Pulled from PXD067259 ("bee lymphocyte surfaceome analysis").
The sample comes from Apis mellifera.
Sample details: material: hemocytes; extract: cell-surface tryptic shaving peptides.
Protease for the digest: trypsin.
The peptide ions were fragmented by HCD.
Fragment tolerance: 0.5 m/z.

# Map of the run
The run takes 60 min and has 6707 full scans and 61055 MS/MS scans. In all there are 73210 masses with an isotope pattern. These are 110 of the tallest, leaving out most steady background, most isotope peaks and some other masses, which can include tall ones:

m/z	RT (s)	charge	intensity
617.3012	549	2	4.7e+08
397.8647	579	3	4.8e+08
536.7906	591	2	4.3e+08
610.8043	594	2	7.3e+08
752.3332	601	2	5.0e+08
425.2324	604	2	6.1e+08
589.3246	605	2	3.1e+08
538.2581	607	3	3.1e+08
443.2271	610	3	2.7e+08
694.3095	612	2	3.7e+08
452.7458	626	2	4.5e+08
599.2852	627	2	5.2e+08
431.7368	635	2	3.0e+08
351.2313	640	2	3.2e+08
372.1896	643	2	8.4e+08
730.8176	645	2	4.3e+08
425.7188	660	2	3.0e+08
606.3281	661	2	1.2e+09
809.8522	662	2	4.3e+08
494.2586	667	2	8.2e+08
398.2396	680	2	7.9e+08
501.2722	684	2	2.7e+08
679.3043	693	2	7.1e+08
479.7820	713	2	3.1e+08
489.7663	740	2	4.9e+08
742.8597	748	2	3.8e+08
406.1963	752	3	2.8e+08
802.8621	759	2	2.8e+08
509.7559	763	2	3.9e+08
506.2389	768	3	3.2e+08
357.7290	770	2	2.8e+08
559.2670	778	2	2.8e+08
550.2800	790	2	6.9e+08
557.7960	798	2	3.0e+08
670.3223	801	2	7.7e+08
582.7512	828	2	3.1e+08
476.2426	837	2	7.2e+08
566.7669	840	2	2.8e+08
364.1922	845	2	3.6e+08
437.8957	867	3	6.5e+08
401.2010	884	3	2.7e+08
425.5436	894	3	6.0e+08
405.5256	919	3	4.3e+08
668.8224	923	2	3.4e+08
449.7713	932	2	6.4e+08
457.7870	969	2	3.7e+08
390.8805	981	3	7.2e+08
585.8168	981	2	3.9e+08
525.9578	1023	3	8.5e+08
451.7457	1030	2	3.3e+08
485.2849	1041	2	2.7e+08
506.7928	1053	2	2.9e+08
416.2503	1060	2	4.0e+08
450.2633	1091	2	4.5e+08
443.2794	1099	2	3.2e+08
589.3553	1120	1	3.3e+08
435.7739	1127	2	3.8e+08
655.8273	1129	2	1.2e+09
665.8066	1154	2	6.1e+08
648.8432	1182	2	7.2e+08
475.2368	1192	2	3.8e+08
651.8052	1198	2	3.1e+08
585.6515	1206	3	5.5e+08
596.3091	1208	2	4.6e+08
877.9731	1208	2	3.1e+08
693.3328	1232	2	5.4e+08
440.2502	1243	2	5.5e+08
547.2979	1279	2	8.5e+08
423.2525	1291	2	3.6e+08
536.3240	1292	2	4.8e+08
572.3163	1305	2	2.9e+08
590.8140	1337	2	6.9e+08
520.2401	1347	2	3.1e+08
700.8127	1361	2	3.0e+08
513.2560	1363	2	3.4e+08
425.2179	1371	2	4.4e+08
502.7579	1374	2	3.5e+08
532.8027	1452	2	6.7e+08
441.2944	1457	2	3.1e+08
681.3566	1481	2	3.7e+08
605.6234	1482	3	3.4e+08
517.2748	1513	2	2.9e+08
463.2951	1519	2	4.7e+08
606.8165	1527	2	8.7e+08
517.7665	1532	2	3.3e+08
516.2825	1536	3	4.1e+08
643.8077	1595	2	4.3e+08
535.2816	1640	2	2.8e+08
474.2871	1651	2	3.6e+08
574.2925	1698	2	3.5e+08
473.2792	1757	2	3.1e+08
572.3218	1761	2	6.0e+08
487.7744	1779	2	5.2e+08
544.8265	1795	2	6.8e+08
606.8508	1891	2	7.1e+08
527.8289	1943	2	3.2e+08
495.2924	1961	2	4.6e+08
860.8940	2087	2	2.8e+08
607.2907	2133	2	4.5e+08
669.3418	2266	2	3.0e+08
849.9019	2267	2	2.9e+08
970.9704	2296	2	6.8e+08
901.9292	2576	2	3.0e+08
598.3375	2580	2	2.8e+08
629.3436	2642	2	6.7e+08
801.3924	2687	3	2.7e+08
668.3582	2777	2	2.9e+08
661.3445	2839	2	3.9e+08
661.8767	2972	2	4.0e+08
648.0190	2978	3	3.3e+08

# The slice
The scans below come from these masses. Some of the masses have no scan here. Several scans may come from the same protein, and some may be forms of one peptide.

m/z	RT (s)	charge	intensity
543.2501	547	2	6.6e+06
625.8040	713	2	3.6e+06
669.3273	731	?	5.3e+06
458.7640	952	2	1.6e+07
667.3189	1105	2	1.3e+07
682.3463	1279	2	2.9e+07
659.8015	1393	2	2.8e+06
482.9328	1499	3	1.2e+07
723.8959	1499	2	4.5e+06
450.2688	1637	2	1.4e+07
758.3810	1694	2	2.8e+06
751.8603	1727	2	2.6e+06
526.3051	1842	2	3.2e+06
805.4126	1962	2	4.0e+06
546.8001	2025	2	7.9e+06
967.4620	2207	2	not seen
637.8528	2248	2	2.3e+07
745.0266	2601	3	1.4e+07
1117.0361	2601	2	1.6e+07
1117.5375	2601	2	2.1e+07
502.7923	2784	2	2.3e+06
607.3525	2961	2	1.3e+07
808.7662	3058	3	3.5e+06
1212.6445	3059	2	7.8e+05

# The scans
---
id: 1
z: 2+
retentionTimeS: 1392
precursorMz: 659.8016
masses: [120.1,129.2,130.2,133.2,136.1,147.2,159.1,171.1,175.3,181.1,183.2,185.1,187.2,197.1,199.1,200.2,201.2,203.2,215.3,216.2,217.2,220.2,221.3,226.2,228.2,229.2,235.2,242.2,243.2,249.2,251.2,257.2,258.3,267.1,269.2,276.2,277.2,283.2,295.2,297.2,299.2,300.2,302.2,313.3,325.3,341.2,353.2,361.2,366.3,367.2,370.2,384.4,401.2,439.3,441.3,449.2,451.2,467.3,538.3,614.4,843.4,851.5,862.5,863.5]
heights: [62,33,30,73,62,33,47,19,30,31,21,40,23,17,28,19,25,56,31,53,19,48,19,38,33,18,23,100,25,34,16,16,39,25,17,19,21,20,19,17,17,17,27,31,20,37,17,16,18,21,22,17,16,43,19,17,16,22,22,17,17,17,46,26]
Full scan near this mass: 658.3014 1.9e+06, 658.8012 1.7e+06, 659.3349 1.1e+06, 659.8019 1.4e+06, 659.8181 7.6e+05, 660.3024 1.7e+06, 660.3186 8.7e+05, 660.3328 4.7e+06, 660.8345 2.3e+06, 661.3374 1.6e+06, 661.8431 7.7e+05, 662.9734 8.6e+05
Call: SQTYDWVYEK, near certain
Source protein: Transmembrane protein 214-A (726030, A0A7M7LMR3)
Identified fragments:
* 129.2 = y1-H2O
* 136.1 = imm Y
* 147.2 = y1
* 159.1 = imm W
* 199.1 = b2-NH3
* 216.2 = b2
* 276.2 = y2
* 299.2 = b3-H2O
* 439.3 = y3
* 538.3 = y4
* 862.5 = b7-H2O
* 863.5 = b7-H2O+i

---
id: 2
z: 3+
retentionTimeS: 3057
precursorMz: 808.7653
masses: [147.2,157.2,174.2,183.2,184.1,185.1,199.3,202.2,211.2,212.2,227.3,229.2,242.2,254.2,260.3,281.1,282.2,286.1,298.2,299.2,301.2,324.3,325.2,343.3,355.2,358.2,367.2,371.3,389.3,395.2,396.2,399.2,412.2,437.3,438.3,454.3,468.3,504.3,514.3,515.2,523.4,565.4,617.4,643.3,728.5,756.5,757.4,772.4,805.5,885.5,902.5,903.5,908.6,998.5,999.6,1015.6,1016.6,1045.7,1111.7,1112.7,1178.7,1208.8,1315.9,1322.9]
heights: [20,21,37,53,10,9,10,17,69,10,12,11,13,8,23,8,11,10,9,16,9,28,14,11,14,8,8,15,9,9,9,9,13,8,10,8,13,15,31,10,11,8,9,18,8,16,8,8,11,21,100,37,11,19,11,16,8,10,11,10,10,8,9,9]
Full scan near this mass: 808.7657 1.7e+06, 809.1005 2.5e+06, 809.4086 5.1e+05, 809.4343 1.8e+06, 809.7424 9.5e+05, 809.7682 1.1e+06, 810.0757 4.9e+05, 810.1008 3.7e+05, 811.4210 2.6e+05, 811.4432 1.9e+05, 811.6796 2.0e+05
Call: NSPLILQTIEHYIPGMLDEIK, near certain
Source protein: Transmembrane protein 214-A (726030, A0A7M7LMR3)
Identified fragments:
* 147.2 = y1
* 174.2 = a2
* 202.2 = b2
* 242.2 = y2-H2O
* 260.3 = y2
* 281.1 = b3-H2O
* 282.2 = b3-NH3
* 299.2 = b3
* 371.3 = y3-H2O
* 389.3 = y3
* 395.2 = b4-NH3
* 412.2 = b4
* 504.3 = y4
* 617.4 = y5
* 805.5 = y7
* 902.5 = y8
* 903.5 = y8+i
* 1015.6 = y9
* 1016.6 = y9+i
* 1178.7 = y10
* 1315.9 = y11

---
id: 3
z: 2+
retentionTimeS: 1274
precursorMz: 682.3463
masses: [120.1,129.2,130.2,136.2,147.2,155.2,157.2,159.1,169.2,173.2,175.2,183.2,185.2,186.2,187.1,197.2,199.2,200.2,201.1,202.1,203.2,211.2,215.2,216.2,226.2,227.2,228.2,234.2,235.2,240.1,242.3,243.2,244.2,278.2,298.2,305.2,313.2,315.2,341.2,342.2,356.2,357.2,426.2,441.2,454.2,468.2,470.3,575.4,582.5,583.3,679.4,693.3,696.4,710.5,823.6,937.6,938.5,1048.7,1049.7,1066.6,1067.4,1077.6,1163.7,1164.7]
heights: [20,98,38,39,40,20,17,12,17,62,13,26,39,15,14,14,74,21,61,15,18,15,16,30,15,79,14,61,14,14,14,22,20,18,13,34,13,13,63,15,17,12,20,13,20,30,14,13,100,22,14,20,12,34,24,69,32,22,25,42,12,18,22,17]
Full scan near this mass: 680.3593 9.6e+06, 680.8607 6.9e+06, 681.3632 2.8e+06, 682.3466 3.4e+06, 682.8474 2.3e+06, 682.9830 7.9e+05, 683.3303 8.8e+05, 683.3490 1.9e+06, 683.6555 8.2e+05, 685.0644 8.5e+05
Call: LSPENLQNYASK, near certain
Source protein: Transmembrane protein 214-A (726030, A0A7M7LMR3)
Identified fragments:
* 129.2 = y1-H2O
* 136.2 = imm Y
* 147.2 = y1
* 173.2 = a2
* 183.2 = b2-H2O
* 201.1 = b2
* 234.2 = y2
* 298.2 = b3
* 305.2 = y3
* 468.2 = y4
* 582.5 = y5
* 583.3 = y5+i
* 693.3 = y6-NH3
* 710.5 = y6
* 823.6 = y7
* 937.6 = y8
* 938.5 = y8+i
* 1048.7 = y9-H2O
* 1049.7 = y9-NH3
* 1066.6 = y9
* 1067.4 = y9+i
* 1163.7 = y10
* 1164.7 = y10+i

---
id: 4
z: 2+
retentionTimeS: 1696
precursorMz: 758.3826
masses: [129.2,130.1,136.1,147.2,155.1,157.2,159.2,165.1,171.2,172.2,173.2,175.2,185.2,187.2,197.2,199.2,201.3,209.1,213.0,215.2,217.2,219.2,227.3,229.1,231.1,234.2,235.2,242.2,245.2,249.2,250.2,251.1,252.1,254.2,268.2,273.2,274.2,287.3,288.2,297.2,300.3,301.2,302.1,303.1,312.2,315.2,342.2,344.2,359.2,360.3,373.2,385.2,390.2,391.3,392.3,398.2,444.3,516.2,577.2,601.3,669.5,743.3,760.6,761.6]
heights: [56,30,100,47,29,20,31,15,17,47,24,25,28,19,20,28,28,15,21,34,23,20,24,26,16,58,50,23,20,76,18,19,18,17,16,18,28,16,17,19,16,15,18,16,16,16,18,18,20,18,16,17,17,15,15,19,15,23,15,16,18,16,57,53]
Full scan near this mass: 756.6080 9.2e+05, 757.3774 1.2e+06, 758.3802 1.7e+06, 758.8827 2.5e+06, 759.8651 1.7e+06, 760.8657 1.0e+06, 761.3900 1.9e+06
Call: no confident match

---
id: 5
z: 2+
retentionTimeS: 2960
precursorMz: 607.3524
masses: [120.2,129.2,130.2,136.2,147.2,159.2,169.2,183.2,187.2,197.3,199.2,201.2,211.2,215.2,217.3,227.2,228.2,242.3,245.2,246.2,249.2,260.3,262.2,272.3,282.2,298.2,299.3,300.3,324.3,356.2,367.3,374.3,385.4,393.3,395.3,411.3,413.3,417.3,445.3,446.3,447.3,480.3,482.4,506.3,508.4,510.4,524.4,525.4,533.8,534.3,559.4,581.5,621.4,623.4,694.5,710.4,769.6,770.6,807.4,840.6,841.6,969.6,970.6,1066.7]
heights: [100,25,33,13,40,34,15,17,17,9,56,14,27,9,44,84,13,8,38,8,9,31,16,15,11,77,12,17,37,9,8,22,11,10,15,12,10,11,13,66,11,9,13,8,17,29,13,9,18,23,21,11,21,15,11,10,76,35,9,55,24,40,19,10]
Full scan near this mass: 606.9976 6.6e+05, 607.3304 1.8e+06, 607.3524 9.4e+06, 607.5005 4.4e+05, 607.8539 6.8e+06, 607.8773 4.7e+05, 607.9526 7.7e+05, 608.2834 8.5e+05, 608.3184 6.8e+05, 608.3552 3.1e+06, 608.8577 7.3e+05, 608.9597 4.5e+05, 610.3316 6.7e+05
Call: FPEAPLIWLK, near certain
Source protein: Transmembrane protein 214-A (726030, A0A7M7LMR3)
Identified fragments:
* 129.2 = y1-H2O
* 147.2 = y1
* 159.2 = imm W
* 217.3 = a2
* 227.2 = b2-H2O
* 242.3 = y2-H2O
* 245.2 = b2
* 260.3 = y2
* 356.2 = b3-H2O
* 374.3 = b3
* 385.4 = y6(2+)
* 417.3 = a4
* 445.3 = b4
* 446.3 = y3
* 447.3 = y3+i
* 524.4 = b5-H2O
* 559.4 = y4
* 769.6 = y6
* 770.6 = y6+i
* 840.6 = y7
* 841.6 = y7+i
* 969.6 = y8
* 970.6 = y8+i
* 1066.7 = y9

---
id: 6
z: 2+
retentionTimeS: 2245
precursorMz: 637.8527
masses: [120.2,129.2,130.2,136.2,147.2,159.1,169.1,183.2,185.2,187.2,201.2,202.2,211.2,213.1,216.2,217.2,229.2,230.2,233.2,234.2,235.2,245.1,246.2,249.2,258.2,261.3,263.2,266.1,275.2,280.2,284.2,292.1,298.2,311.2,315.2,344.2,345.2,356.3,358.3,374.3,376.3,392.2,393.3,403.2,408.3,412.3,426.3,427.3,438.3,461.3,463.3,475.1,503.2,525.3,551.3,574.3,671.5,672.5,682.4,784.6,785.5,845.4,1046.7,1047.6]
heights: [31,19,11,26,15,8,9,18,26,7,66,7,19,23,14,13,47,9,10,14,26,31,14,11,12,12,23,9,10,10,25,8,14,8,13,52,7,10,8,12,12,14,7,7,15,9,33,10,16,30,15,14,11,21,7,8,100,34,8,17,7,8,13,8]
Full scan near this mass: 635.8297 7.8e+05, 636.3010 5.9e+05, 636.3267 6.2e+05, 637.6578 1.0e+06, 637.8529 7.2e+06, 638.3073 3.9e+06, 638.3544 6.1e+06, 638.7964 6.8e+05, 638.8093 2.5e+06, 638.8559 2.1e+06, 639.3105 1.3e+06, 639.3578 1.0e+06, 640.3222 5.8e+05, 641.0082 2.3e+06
Call: VEDFLPLSQVK, near certain
Source protein: Transmembrane protein 214-A (726030, A0A7M7LMR3)
Identified fragments:
* 120.2 = imm F
* 129.2 = y1-H2O
* 147.2 = y1
* 201.2 = a2
* 211.2 = b2-H2O
* 229.2 = b2
* 344.2 = b3
* 356.3 = y3-H2O
* 374.3 = y3
* 461.3 = y4
* 463.3 = a4
* 574.3 = y5
* 671.5 = y6
* 672.5 = y6+i
* 784.6 = y7
* 785.5 = y7+i
* 1046.7 = y9
* 1047.6 = y9+i

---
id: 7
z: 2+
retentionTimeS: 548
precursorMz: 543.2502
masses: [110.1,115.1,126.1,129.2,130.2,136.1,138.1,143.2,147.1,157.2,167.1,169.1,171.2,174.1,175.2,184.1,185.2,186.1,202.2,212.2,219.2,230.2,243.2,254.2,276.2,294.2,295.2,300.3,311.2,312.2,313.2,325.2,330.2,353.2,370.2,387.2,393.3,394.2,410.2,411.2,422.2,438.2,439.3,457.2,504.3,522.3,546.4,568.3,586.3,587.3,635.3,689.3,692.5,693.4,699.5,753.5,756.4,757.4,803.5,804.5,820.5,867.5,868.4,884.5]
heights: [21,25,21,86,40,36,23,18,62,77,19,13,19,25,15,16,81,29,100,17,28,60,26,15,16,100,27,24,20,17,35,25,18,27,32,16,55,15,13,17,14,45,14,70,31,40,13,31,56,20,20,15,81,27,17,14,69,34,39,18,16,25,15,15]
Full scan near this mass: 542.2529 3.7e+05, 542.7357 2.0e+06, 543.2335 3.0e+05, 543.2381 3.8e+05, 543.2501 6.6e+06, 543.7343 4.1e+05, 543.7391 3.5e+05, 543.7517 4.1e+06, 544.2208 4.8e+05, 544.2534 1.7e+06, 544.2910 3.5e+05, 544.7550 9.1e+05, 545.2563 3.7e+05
Call: SNQGLEYM(ox)K, near certain
Source protein: Transmembrane protein 214-A (726030, A0A7M7LMR3)
Identified fragments:
* 129.2 = y1-H2O
* 136.1 = imm Y
* 147.1 = y1
* 174.1 = a2
* 184.1 = b2-H2O
* 185.2 = b2-NH3
* 202.2 = b2
* 276.2 = y2-H2O
* 294.2 = y2
* 313.2 = b3-NH3
* 330.2 = b3
* 387.2 = b4
* 457.2 = y3
* 586.3 = y4
* 587.3 = y4+i
* 699.5 = y5
* 756.4 = y6
* 757.4 = y6+i
* 884.5 = y7

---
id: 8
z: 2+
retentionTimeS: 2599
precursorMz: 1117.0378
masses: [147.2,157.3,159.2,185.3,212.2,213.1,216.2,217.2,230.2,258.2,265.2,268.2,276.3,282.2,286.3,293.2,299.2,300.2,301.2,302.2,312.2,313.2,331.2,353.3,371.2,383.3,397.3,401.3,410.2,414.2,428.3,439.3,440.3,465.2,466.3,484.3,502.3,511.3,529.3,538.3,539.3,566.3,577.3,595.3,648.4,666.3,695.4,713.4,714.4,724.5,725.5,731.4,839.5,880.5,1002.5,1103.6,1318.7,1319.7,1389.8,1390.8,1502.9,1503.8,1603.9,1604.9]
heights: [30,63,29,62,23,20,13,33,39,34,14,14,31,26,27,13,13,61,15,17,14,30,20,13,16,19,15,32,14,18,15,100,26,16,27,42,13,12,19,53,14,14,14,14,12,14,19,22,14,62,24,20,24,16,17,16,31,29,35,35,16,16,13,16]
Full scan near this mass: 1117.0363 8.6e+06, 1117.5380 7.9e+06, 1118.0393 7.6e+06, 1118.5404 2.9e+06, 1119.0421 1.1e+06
Against scan 1, this peptide measures about 914.47 Da heavier. Shared peaks include scan 1's y1, y2, y3 and y4.
Call: AIDTTQTLASQTYDWVYEK, near certain
Source protein: Transmembrane protein 214-A (726030, A0A7M7LMR3)
Identified fragments:
* 147.2 = y1
* 157.3 = a2
* 159.2 = imm W
* 185.3 = b2
* 258.2 = y2-H2O
* 276.3 = y2
* 282.2 = b3-H2O
* 300.2 = b3
* 383.3 = b4-H2O
* 401.3 = b4
* 439.3 = y3
* 440.3 = y3+i
* 484.3 = b5-H2O
* 502.3 = b5
* 538.3 = y4
* 539.3 = y4+i
* 695.4 = y11(2+)
* 713.4 = b7-H2O
* 724.5 = y5
* 725.5 = y5+i
* 731.4 = b7
* 839.5 = y6
* 1002.5 = y7
* 1103.6 = y8
* 1318.7 = y10
* 1319.7 = y10+i
* 1389.8 = y11
* 1390.8 = y11+i
* 1502.9 = y12
* 1503.8 = y12+i
* 1603.9 = y13
* 1604.9 = y13+i

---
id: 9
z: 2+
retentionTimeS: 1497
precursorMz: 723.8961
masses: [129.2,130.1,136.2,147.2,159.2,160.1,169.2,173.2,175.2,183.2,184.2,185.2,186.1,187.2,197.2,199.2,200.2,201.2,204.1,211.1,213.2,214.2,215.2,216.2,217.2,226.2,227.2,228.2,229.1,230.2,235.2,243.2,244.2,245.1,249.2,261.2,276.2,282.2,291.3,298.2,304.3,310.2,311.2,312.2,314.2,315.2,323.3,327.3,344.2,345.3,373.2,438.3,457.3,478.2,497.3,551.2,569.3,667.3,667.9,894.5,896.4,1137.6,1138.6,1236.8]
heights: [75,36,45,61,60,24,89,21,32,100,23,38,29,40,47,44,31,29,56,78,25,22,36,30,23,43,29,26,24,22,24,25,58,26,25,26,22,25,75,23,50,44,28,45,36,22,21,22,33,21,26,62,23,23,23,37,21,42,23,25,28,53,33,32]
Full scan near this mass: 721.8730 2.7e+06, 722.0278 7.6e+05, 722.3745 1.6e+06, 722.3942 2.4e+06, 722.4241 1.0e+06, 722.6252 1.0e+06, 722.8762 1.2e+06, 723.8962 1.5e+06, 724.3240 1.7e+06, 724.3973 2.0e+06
Call: IPVDKEDVIFSGK, near certain
Source protein: Transmembrane protein 214-A (726030, A0A7M7LMR3)
Identified fragments:
* 129.2 = y1-H2O
* 147.2 = y1
* 183.2 = a2
* 204.1 = y2
* 211.1 = b2
* 282.2 = a3
* 291.3 = y3
* 310.2 = b3
* 438.3 = y4
* 551.2 = y5
* 569.3 = y10(2+)
* 667.3 = y12(2+)
* 894.5 = y8
* 896.4 = b8
* 1137.6 = y10
* 1138.6 = y10+i
* 1236.8 = y11

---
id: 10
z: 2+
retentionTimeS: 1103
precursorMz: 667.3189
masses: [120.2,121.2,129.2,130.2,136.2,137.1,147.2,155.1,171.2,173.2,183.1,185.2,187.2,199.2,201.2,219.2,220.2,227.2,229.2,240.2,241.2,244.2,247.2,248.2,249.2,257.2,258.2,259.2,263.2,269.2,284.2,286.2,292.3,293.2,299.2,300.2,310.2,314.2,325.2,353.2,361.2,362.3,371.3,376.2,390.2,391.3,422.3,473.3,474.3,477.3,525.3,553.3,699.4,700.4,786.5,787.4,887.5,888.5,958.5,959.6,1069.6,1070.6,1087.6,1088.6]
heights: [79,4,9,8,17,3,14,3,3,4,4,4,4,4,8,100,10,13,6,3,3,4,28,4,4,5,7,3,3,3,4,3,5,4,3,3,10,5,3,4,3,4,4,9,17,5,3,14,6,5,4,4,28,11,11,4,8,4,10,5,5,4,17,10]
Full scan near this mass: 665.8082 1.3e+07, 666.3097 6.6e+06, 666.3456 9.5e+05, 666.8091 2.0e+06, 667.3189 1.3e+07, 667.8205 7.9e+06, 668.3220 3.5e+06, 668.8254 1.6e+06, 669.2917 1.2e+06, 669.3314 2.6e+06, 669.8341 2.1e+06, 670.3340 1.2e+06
Call: FVEATSPEYYK, near certain
Source protein: Transmembrane protein 214-A (726030, A0A7M7LMR3)
Identified fragments:
* 129.2 = y1-H2O
* 136.2 = imm Y
* 147.2 = y1
* 219.2 = a2
* 229.2 = b2-H2O
* 247.2 = b2
* 292.3 = y2-H2O
* 310.2 = y2
* 376.2 = b3
* 473.3 = y3
* 699.4 = y5
* 700.4 = y5+i
* 786.5 = y6
* 787.4 = y6+i
* 887.5 = y7
* 888.5 = y7+i
* 958.5 = y8
* 959.6 = y8+i
* 1069.6 = y9-H2O
* 1087.6 = y9
* 1088.6 = y9+i

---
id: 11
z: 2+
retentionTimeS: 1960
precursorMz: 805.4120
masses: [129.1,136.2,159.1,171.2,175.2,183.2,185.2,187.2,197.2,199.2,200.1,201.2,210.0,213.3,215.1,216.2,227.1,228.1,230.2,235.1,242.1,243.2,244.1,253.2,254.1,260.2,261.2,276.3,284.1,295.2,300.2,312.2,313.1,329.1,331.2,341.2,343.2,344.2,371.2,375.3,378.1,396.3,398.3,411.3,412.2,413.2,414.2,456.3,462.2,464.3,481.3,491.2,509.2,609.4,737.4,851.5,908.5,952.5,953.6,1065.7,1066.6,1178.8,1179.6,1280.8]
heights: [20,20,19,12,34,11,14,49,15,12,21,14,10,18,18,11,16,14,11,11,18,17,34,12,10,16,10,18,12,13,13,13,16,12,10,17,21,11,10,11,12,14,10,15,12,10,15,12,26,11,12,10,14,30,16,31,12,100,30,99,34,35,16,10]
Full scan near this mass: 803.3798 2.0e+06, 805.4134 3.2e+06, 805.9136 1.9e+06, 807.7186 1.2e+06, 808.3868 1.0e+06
Call: ADGSTLLTNQFSVTR, near certain
Source protein: Endoplasmic reticulum-Golgi intermediate compartment protein 3 (410338, A0A7M7R6L7)
Identified fragments:
* 159.1 = a2
* 175.2 = y1
* 187.2 = b2
* 244.1 = b3
* 276.3 = y2
* 313.1 = b4-H2O
* 331.2 = b4
* 375.3 = y3
* 414.2 = b5-H2O
* 462.2 = y4
* 609.4 = y5
* 737.4 = y6
* 851.5 = y7
* 952.5 = y8
* 953.6 = y8+i
* 1065.7 = y9
* 1066.6 = y9+i
* 1178.8 = y10
* 1179.6 = y10+i

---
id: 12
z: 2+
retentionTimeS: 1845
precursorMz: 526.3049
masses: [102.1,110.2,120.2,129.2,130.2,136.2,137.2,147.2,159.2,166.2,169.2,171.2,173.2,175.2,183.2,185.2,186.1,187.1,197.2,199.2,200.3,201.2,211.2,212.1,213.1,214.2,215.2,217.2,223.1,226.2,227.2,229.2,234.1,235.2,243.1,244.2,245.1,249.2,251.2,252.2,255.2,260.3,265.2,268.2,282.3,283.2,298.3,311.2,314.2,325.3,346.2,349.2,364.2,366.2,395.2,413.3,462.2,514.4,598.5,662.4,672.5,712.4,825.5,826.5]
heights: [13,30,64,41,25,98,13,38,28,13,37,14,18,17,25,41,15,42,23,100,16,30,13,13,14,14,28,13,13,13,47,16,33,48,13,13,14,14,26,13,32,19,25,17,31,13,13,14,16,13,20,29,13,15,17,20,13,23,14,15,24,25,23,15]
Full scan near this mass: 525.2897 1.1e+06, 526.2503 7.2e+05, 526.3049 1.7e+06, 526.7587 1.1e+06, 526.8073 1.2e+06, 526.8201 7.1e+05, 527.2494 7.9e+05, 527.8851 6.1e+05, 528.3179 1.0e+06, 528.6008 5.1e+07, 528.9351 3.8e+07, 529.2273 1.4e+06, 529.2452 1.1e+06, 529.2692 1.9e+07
Call: LILSYIDSK, near certain
Source protein: Transmembrane protein 214-A (726030, A0A7M7LMR3)
Identified fragments:
* 129.2 = y1-H2O
* 136.2 = imm Y
* 147.2 = y1
* 199.2 = a2
* 217.2 = y2-NH3
* 227.2 = b2
* 234.1 = y2
* 349.2 = y3
* 413.3 = y7(2+)
* 462.2 = y4
* 712.4 = y6
* 825.5 = y7
* 826.5 = y7+i

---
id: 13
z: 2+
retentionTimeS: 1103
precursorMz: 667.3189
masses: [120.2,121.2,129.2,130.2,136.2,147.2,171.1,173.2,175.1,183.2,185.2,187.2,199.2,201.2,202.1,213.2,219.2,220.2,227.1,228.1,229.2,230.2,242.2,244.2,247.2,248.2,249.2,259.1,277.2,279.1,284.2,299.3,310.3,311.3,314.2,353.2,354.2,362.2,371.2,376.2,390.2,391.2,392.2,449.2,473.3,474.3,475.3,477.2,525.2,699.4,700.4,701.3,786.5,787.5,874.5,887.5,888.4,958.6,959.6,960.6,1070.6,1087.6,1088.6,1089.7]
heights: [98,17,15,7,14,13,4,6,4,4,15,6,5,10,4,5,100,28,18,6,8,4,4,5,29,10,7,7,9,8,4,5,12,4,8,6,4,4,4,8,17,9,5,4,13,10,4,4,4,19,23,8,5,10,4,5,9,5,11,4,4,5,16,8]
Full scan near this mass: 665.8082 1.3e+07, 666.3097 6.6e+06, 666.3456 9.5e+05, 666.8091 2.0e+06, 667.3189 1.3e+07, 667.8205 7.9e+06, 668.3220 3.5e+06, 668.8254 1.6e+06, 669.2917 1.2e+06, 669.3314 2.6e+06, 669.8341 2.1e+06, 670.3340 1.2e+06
The same precursor as scan 10 and at about the same time. Shared peaks include that scan's y1, y2, y3, y5, y6, y7, y8 and y9.
Call: FVEATSPEYYK, near certain
Source protein: Transmembrane protein 214-A (726030, A0A7M7LMR3)
Identified fragments:
* 129.2 = y1-H2O
* 136.2 = imm Y
* 147.2 = y1
* 219.2 = a2
* 229.2 = b2-H2O
* 247.2 = b2
* 310.3 = y2
* 376.2 = b3
* 473.3 = y3
* 699.4 = y5
* 786.5 = y6
* 887.5 = y7
* 958.6 = y8
* 1070.6 = y9-NH3
* 1087.6 = y9

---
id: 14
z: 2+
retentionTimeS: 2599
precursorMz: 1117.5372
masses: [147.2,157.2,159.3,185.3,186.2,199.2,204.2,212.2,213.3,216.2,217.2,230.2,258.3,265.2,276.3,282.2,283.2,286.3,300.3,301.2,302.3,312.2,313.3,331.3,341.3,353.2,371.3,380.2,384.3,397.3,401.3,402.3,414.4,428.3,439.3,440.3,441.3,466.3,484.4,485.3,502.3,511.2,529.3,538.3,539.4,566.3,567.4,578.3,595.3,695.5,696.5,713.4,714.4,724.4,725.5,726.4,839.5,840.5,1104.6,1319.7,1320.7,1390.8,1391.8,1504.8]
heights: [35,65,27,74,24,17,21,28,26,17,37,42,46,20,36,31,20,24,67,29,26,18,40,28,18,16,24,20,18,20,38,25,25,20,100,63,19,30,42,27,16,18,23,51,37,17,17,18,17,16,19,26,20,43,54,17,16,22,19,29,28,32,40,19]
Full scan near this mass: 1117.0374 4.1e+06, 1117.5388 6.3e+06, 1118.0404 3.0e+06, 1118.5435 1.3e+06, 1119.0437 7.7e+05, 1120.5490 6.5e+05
Call: AIDTTQTLASQTYDWVYEK picked at isotope +1, very likely
Source protein: Transmembrane protein 214-A (726030, A0A7M7LMR3)
Identified fragments:
* 147.2 = y1
* 157.2 = a2
* 159.3 = imm W
* 185.3 = b2
* 258.3 = y2-H2O
* 276.3 = y2
* 282.2 = b3-H2O
* 300.3 = b3
* 384.3 = b4-NH3
* 401.3 = b4
* 439.3 = y3
* 484.4 = b5-H2O
* 502.3 = b5
* 538.3 = y4
* 695.5 = y11(2+)
* 713.4 = b7-H2O
* 724.4 = y5
* 839.5 = y6

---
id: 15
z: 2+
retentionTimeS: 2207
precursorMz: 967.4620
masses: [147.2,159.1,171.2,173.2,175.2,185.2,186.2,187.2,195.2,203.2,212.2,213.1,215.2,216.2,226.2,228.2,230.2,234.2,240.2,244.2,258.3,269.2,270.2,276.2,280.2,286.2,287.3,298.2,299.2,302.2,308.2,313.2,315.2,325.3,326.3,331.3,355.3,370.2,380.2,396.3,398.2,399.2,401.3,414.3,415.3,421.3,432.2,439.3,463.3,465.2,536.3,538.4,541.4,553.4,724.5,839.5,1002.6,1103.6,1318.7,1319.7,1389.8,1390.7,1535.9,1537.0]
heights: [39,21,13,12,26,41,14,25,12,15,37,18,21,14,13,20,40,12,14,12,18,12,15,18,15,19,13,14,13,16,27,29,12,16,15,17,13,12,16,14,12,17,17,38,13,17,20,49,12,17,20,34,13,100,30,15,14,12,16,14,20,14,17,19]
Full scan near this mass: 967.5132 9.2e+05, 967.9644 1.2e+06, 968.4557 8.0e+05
Relative to scan 8, the neutral mass is about 299.15 Da lighter. Shared peaks include that scan's y3, y4, y5, y6, y7, y8, y10 and y11. Shifted by that mass: scan 8's b5 to 203.2 (b2 here), b7 to 432.2 (b4 here).
Call: TTQTLASQTYDWVYEK, near certain
Source protein: Transmembrane protein 214-A (726030, A0A7M7LMR3)
Identified fragments:
* 147.2 = y1
* 159.1 = imm W
* 175.2 = a2
* 185.2 = b2-H2O
* 203.2 = b2
* 258.3 = y2-H2O
* 276.2 = y2
* 313.2 = b3-H2O
* 331.3 = b3
* 414.3 = b4-H2O
* 421.3 = y3-H2O
* 432.2 = b4
* 439.3 = y3
* 538.4 = y4
* 724.5 = y5
* 839.5 = y6
* 1002.6 = y7
* 1103.6 = y8
* 1318.7 = y10
* 1319.7 = y10+i
* 1389.8 = y11
* 1390.7 = y11+i

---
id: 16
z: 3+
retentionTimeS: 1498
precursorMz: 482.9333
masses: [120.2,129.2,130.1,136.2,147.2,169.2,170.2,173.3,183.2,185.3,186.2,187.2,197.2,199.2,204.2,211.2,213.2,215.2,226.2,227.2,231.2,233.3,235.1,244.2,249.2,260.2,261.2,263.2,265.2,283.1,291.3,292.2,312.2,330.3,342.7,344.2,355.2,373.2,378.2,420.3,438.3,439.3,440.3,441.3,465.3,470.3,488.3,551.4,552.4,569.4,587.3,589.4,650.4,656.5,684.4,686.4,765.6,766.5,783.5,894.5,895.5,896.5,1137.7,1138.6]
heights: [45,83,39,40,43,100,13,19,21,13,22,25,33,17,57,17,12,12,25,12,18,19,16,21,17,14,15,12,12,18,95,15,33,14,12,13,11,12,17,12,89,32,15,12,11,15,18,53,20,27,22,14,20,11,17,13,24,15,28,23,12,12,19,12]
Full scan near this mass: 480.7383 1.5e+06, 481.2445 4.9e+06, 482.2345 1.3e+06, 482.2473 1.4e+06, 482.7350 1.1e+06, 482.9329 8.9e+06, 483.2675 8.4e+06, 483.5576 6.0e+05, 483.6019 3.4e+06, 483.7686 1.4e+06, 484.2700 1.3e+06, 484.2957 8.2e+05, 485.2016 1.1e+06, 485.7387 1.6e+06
The same neutral mass as scan 9, at another charge and at about the same time. Recurring here: that scan's y1, y2, y3, y4, y5, y8, y10 and y10(2+).
Call: IPVDKEDVIFSGK, near certain
Source protein: Transmembrane protein 214-A (726030, A0A7M7LMR3)
Identified fragments:
* 120.2 = imm F
* 129.2 = y1-H2O
* 147.2 = y1
* 183.2 = a2
* 186.2 = y2-H2O
* 187.2 = y2-NH3
* 204.2 = y2
* 211.2 = b2
* 291.3 = y3
* 420.3 = y4-H2O
* 438.3 = y4
* 439.3 = y4+i
* 551.4 = y5
* 552.4 = y5+i
* 569.4 = y10(2+)
* 650.4 = y6
* 765.6 = y7
* 766.5 = y7+i
* 894.5 = y8
* 895.5 = y8+i
* 896.5 = b8
* 1137.7 = y10
* 1138.6 = y10+i

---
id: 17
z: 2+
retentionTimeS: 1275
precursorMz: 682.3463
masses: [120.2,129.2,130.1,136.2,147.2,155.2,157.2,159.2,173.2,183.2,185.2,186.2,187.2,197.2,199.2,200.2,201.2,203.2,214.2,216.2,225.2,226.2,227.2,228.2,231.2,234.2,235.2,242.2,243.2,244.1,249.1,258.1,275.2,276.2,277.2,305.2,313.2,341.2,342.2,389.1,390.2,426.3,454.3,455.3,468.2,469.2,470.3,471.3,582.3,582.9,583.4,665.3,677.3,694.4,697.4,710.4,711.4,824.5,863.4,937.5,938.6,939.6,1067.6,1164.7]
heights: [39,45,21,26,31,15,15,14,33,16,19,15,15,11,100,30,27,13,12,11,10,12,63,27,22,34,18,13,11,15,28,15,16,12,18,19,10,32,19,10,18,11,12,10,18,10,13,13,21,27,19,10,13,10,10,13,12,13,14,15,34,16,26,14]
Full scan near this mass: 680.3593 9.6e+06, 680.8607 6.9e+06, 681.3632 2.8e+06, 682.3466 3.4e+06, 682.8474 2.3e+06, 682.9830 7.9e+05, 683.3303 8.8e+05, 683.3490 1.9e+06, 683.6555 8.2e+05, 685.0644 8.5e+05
Same precursor as scan 3 and at about the same time. Recurring here: scan 3's b2, y1, y2, y3, y4, y5, y6 and y8.
Call: LSPENLQNYASK, near certain
Source protein: Transmembrane protein 214-A (726030, A0A7M7LMR3)
Identified fragments:
* 129.2 = y1-H2O
* 136.2 = imm Y
* 147.2 = y1
* 173.2 = a2
* 183.2 = b2-H2O
* 201.2 = b2
* 216.2 = y2-H2O
* 234.2 = y2
* 305.2 = y3
* 468.2 = y4
* 582.3 = y5
* 710.4 = y6
* 937.5 = y8

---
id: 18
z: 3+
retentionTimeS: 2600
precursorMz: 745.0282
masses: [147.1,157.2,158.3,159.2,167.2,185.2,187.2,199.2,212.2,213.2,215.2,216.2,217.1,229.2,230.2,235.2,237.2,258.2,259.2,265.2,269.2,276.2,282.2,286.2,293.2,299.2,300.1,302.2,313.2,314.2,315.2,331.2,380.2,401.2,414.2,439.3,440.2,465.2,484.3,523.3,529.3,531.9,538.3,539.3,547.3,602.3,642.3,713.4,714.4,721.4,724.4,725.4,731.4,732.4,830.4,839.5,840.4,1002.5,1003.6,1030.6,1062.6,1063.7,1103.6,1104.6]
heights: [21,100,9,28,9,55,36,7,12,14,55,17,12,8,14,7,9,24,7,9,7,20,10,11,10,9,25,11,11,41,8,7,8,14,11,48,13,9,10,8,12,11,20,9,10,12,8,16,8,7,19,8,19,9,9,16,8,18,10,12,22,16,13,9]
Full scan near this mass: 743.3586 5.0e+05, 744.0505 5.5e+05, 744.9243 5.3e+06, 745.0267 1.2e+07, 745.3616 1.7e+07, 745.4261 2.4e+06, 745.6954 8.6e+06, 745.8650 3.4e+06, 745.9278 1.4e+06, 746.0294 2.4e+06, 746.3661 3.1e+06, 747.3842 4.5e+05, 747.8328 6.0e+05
Same neutral mass as scan 8, at another charge and at about the same time. Recurring here: that scan's b7, y1, y2, y3, y4, y5, y6 and y8.
Call: AIDTTQTLASQTYDWVYEK, near certain
Source protein: Transmembrane protein 214-A (726030, A0A7M7LMR3)
Identified fragments:
* 147.1 = y1
* 157.2 = a2
* 159.2 = imm W
* 167.2 = b2-H2O
* 185.2 = b2
* 258.2 = y2-H2O
* 276.2 = y2
* 282.2 = b3-H2O
* 300.1 = b3
* 401.2 = b4
* 439.3 = y3
* 440.2 = y3+i
* 484.3 = b5-H2O
* 538.3 = y4
* 539.3 = y4+i
* 602.3 = a6
* 713.4 = b7-H2O
* 724.4 = y5
* 725.4 = y5+i
* 731.4 = b7
* 732.4 = b7+i
* 839.5 = y6
* 840.4 = y6+i
* 1002.5 = y7 or b10
* 1103.6 = y8
* 1104.6 = y8+i

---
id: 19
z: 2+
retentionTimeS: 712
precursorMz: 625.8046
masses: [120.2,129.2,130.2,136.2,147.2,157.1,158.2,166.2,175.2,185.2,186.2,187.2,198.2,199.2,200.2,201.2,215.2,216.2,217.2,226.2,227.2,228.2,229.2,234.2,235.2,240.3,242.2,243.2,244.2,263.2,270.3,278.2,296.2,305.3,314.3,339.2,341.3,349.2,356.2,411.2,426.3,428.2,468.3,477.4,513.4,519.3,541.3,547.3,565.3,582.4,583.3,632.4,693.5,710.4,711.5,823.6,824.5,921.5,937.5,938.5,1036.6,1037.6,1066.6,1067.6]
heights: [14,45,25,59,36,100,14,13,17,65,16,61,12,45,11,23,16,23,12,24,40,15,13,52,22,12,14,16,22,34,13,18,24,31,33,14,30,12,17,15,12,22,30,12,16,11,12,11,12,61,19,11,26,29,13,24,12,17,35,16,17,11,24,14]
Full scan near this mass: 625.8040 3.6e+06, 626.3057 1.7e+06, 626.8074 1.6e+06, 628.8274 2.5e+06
Against scan 3, the neutral mass is about 113.08 Da lighter. Shared peaks include that scan's y2, y3, y4, y5, y6, y7, y8 and y9. Shifted by that mass: scan 3's b3 to 185.2 (b2 here).
Call: SPENLQNYASK, near certain
Source protein: Transmembrane protein 214-A (726030, A0A7M7LMR3)
Identified fragments:
* 129.2 = y1-H2O
* 136.2 = imm Y
* 147.2 = y1
* 157.1 = a2
* 185.2 = b2
* 216.2 = y2-H2O
* 234.2 = y2
* 296.2 = b3-H2O
* 305.3 = y3
* 314.3 = b3
* 411.2 = b4-NH3
* 428.2 = b4
* 468.3 = y4
* 513.4 = a5
* 541.3 = b5
* 582.4 = y5
* 583.3 = y5+i
* 693.5 = y6-NH3
* 710.4 = y6
* 711.5 = y6+i
* 823.6 = y7
* 824.5 = y7+i
* 937.5 = y8
* 938.5 = y8+i
* 1066.6 = y9
* 1067.6 = y9+i

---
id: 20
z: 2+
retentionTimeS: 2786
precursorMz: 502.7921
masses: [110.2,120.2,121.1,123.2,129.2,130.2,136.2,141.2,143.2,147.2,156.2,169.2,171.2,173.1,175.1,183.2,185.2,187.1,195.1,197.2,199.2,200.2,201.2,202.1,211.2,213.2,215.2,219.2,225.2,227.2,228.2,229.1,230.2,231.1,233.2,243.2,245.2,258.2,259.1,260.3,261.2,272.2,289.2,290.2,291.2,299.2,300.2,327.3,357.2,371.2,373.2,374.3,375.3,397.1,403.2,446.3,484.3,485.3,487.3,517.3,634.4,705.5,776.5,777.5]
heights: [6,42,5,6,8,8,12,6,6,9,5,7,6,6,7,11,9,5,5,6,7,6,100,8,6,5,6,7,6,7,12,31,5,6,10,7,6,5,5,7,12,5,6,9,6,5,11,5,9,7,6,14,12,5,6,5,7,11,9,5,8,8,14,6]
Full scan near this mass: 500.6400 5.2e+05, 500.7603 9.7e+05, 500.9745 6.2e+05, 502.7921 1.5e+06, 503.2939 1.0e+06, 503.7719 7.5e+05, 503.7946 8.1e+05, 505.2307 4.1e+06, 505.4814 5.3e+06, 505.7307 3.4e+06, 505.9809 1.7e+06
Call: DLAAFLNIK, near certain
Source protein: Transmembrane protein 214-A (726030, A0A7M7LMR3)
Identified fragments:
* 120.2 = imm F
* 129.2 = y1-H2O
* 147.2 = y1
* 201.2 = a2
* 211.2 = b2-H2O
* 229.1 = b2
* 243.2 = y2-NH3
* 260.3 = y2
* 272.2 = a3
* 300.2 = b3
* 357.2 = y3-NH3
* 371.2 = b4
* 374.3 = y3
* 487.3 = y4
* 634.4 = y5
* 705.5 = y6
* 776.5 = y7
* 777.5 = y7+i

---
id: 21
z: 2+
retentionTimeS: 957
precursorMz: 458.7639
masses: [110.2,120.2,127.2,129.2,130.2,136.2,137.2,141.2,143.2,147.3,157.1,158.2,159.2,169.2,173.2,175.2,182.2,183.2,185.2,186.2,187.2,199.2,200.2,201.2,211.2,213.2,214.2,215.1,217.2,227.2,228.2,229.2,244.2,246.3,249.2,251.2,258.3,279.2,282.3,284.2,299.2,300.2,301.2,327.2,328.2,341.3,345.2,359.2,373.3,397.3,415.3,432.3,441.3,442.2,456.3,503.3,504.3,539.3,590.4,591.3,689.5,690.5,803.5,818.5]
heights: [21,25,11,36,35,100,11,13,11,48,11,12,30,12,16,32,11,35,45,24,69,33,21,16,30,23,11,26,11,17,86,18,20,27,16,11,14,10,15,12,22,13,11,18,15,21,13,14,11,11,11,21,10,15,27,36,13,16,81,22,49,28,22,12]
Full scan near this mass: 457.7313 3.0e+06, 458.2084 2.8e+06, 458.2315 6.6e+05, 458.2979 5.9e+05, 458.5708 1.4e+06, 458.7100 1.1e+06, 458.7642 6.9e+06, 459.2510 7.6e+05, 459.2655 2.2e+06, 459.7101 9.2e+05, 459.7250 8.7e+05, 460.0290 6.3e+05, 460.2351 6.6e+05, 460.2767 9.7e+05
Call: LNVSASIGR, near certain
Source protein: Transmembrane protein 214-A (726030, A0A7M7LMR3)
Identified fragments:
* 157.1 = y1-H2O
* 158.2 = y1-NH3
* 175.2 = y1
* 211.2 = b2-NH3
* 215.1 = y2-NH3
* 228.2 = b2
* 299.2 = a3
* 327.2 = b3
* 345.2 = y3
* 415.3 = y4-NH3
* 432.3 = y4
* 503.3 = y5
* 504.3 = y5+i
* 590.4 = y6
* 591.3 = y6+i
* 689.5 = y7
* 690.5 = y7+i
* 803.5 = y8

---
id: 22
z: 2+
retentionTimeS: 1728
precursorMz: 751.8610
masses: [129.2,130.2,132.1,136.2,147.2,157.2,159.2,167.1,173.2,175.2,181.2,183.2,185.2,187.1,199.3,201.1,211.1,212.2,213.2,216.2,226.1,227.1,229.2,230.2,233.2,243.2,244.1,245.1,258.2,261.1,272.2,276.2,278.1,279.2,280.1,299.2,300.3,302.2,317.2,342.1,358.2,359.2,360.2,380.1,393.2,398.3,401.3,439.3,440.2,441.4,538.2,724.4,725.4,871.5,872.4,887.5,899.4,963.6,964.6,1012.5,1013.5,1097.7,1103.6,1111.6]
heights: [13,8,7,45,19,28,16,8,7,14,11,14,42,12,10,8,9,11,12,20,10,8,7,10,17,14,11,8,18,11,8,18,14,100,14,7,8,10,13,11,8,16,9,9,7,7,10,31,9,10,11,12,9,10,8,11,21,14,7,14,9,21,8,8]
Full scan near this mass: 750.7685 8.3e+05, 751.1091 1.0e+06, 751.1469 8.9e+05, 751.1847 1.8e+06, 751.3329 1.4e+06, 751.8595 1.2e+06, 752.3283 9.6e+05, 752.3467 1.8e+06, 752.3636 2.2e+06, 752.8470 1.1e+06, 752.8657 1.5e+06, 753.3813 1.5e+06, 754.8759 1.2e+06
Against scan 1, this peptide measures about 184.12 Da heavier. Recurring here: that scan's y1, y2, y3 and y4.
Call: LASQTYDWVYEK, near certain
Source protein: Transmembrane protein 214-A (726030, A0A7M7LMR3)
Identified fragments:
* 129.2 = y1-H2O
* 136.2 = imm Y
* 147.2 = y1
* 157.2 = a2
* 159.2 = imm W
* 167.1 = b2-H2O
* 185.2 = b2
* 258.2 = y2-H2O
* 272.2 = b3
* 276.2 = y2
* 439.3 = y3
* 440.2 = y3+i
* 538.2 = y4
* 724.4 = y5
* 1103.6 = y8

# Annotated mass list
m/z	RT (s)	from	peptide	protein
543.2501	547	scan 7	SNQGLEYM(ox)K	Transmembrane protein 214-A (A0A7M7LMR3)
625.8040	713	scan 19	SPENLQNYASK	Transmembrane protein 214-A (A0A7M7LMR3)
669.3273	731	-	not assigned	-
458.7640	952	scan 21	LNVSASIGR	Transmembrane protein 214-A (A0A7M7LMR3)
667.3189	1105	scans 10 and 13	FVEATSPEYYK	Transmembrane protein 214-A (A0A7M7LMR3)
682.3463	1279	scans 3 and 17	LSPENLQNYASK	Transmembrane protein 214-A (A0A7M7LMR3)
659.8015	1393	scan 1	SQTYDWVYEK	Transmembrane protein 214-A (A0A7M7LMR3)
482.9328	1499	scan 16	IPVDKEDVIFSGK	Transmembrane protein 214-A (A0A7M7LMR3)
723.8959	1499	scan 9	IPVDKEDVIFSGK	Transmembrane protein 214-A (A0A7M7LMR3)
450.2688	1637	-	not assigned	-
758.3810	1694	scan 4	not assigned	-
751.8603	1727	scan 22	LASQTYDWVYEK	Transmembrane protein 214-A (A0A7M7LMR3)
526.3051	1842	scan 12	LILSYIDSK	Transmembrane protein 214-A (A0A7M7LMR3)
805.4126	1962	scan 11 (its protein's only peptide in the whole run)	ADGSTLLTNQFSVTR	Endoplasmic reticulum-Golgi intermediate compartment protein 3 (A0A7M7R6L7) (rests on one peptide)
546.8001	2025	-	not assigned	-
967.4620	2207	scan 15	TTQTLASQTYDWVYEK	Transmembrane protein 214-A (A0A7M7LMR3)
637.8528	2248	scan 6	VEDFLPLSQVK	Transmembrane protein 214-A (A0A7M7LMR3)
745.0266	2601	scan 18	AIDTTQTLASQTYDWVYEK	Transmembrane protein 214-A (A0A7M7LMR3)
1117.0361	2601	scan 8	AIDTTQTLASQTYDWVYEK	Transmembrane protein 214-A (A0A7M7LMR3)
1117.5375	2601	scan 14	AIDTTQTLASQTYDWVYEK picked at isotope +1	Transmembrane protein 214-A (A0A7M7LMR3)
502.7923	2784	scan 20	DLAAFLNIK	Transmembrane protein 214-A (A0A7M7LMR3)
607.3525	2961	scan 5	FPEAPLIWLK	Transmembrane protein 214-A (A0A7M7LMR3)
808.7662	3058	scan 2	NSPLILQTIEHYIPGMLDEIK	Transmembrane protein 214-A (A0A7M7LMR3)
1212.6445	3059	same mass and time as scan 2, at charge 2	NSPLILQTIEHYIPGMLDEIK	Transmembrane protein 214-A (A0A7M7LMR3)

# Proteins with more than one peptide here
- Scans 1, 2, 3, 5, 6, 7, 8, 9, 10, 12, 13, 14, 15, 16, 17, 18, 19, 20, 21 and 22: 15 peptides of Transmembrane protein 214-A (726030, A0A7M7LMR3). These scans cover residues 39-49, 124-155, 317-325, 400-408, 528-538, 576-596, 599-607 and 637-667 of its 675 residues.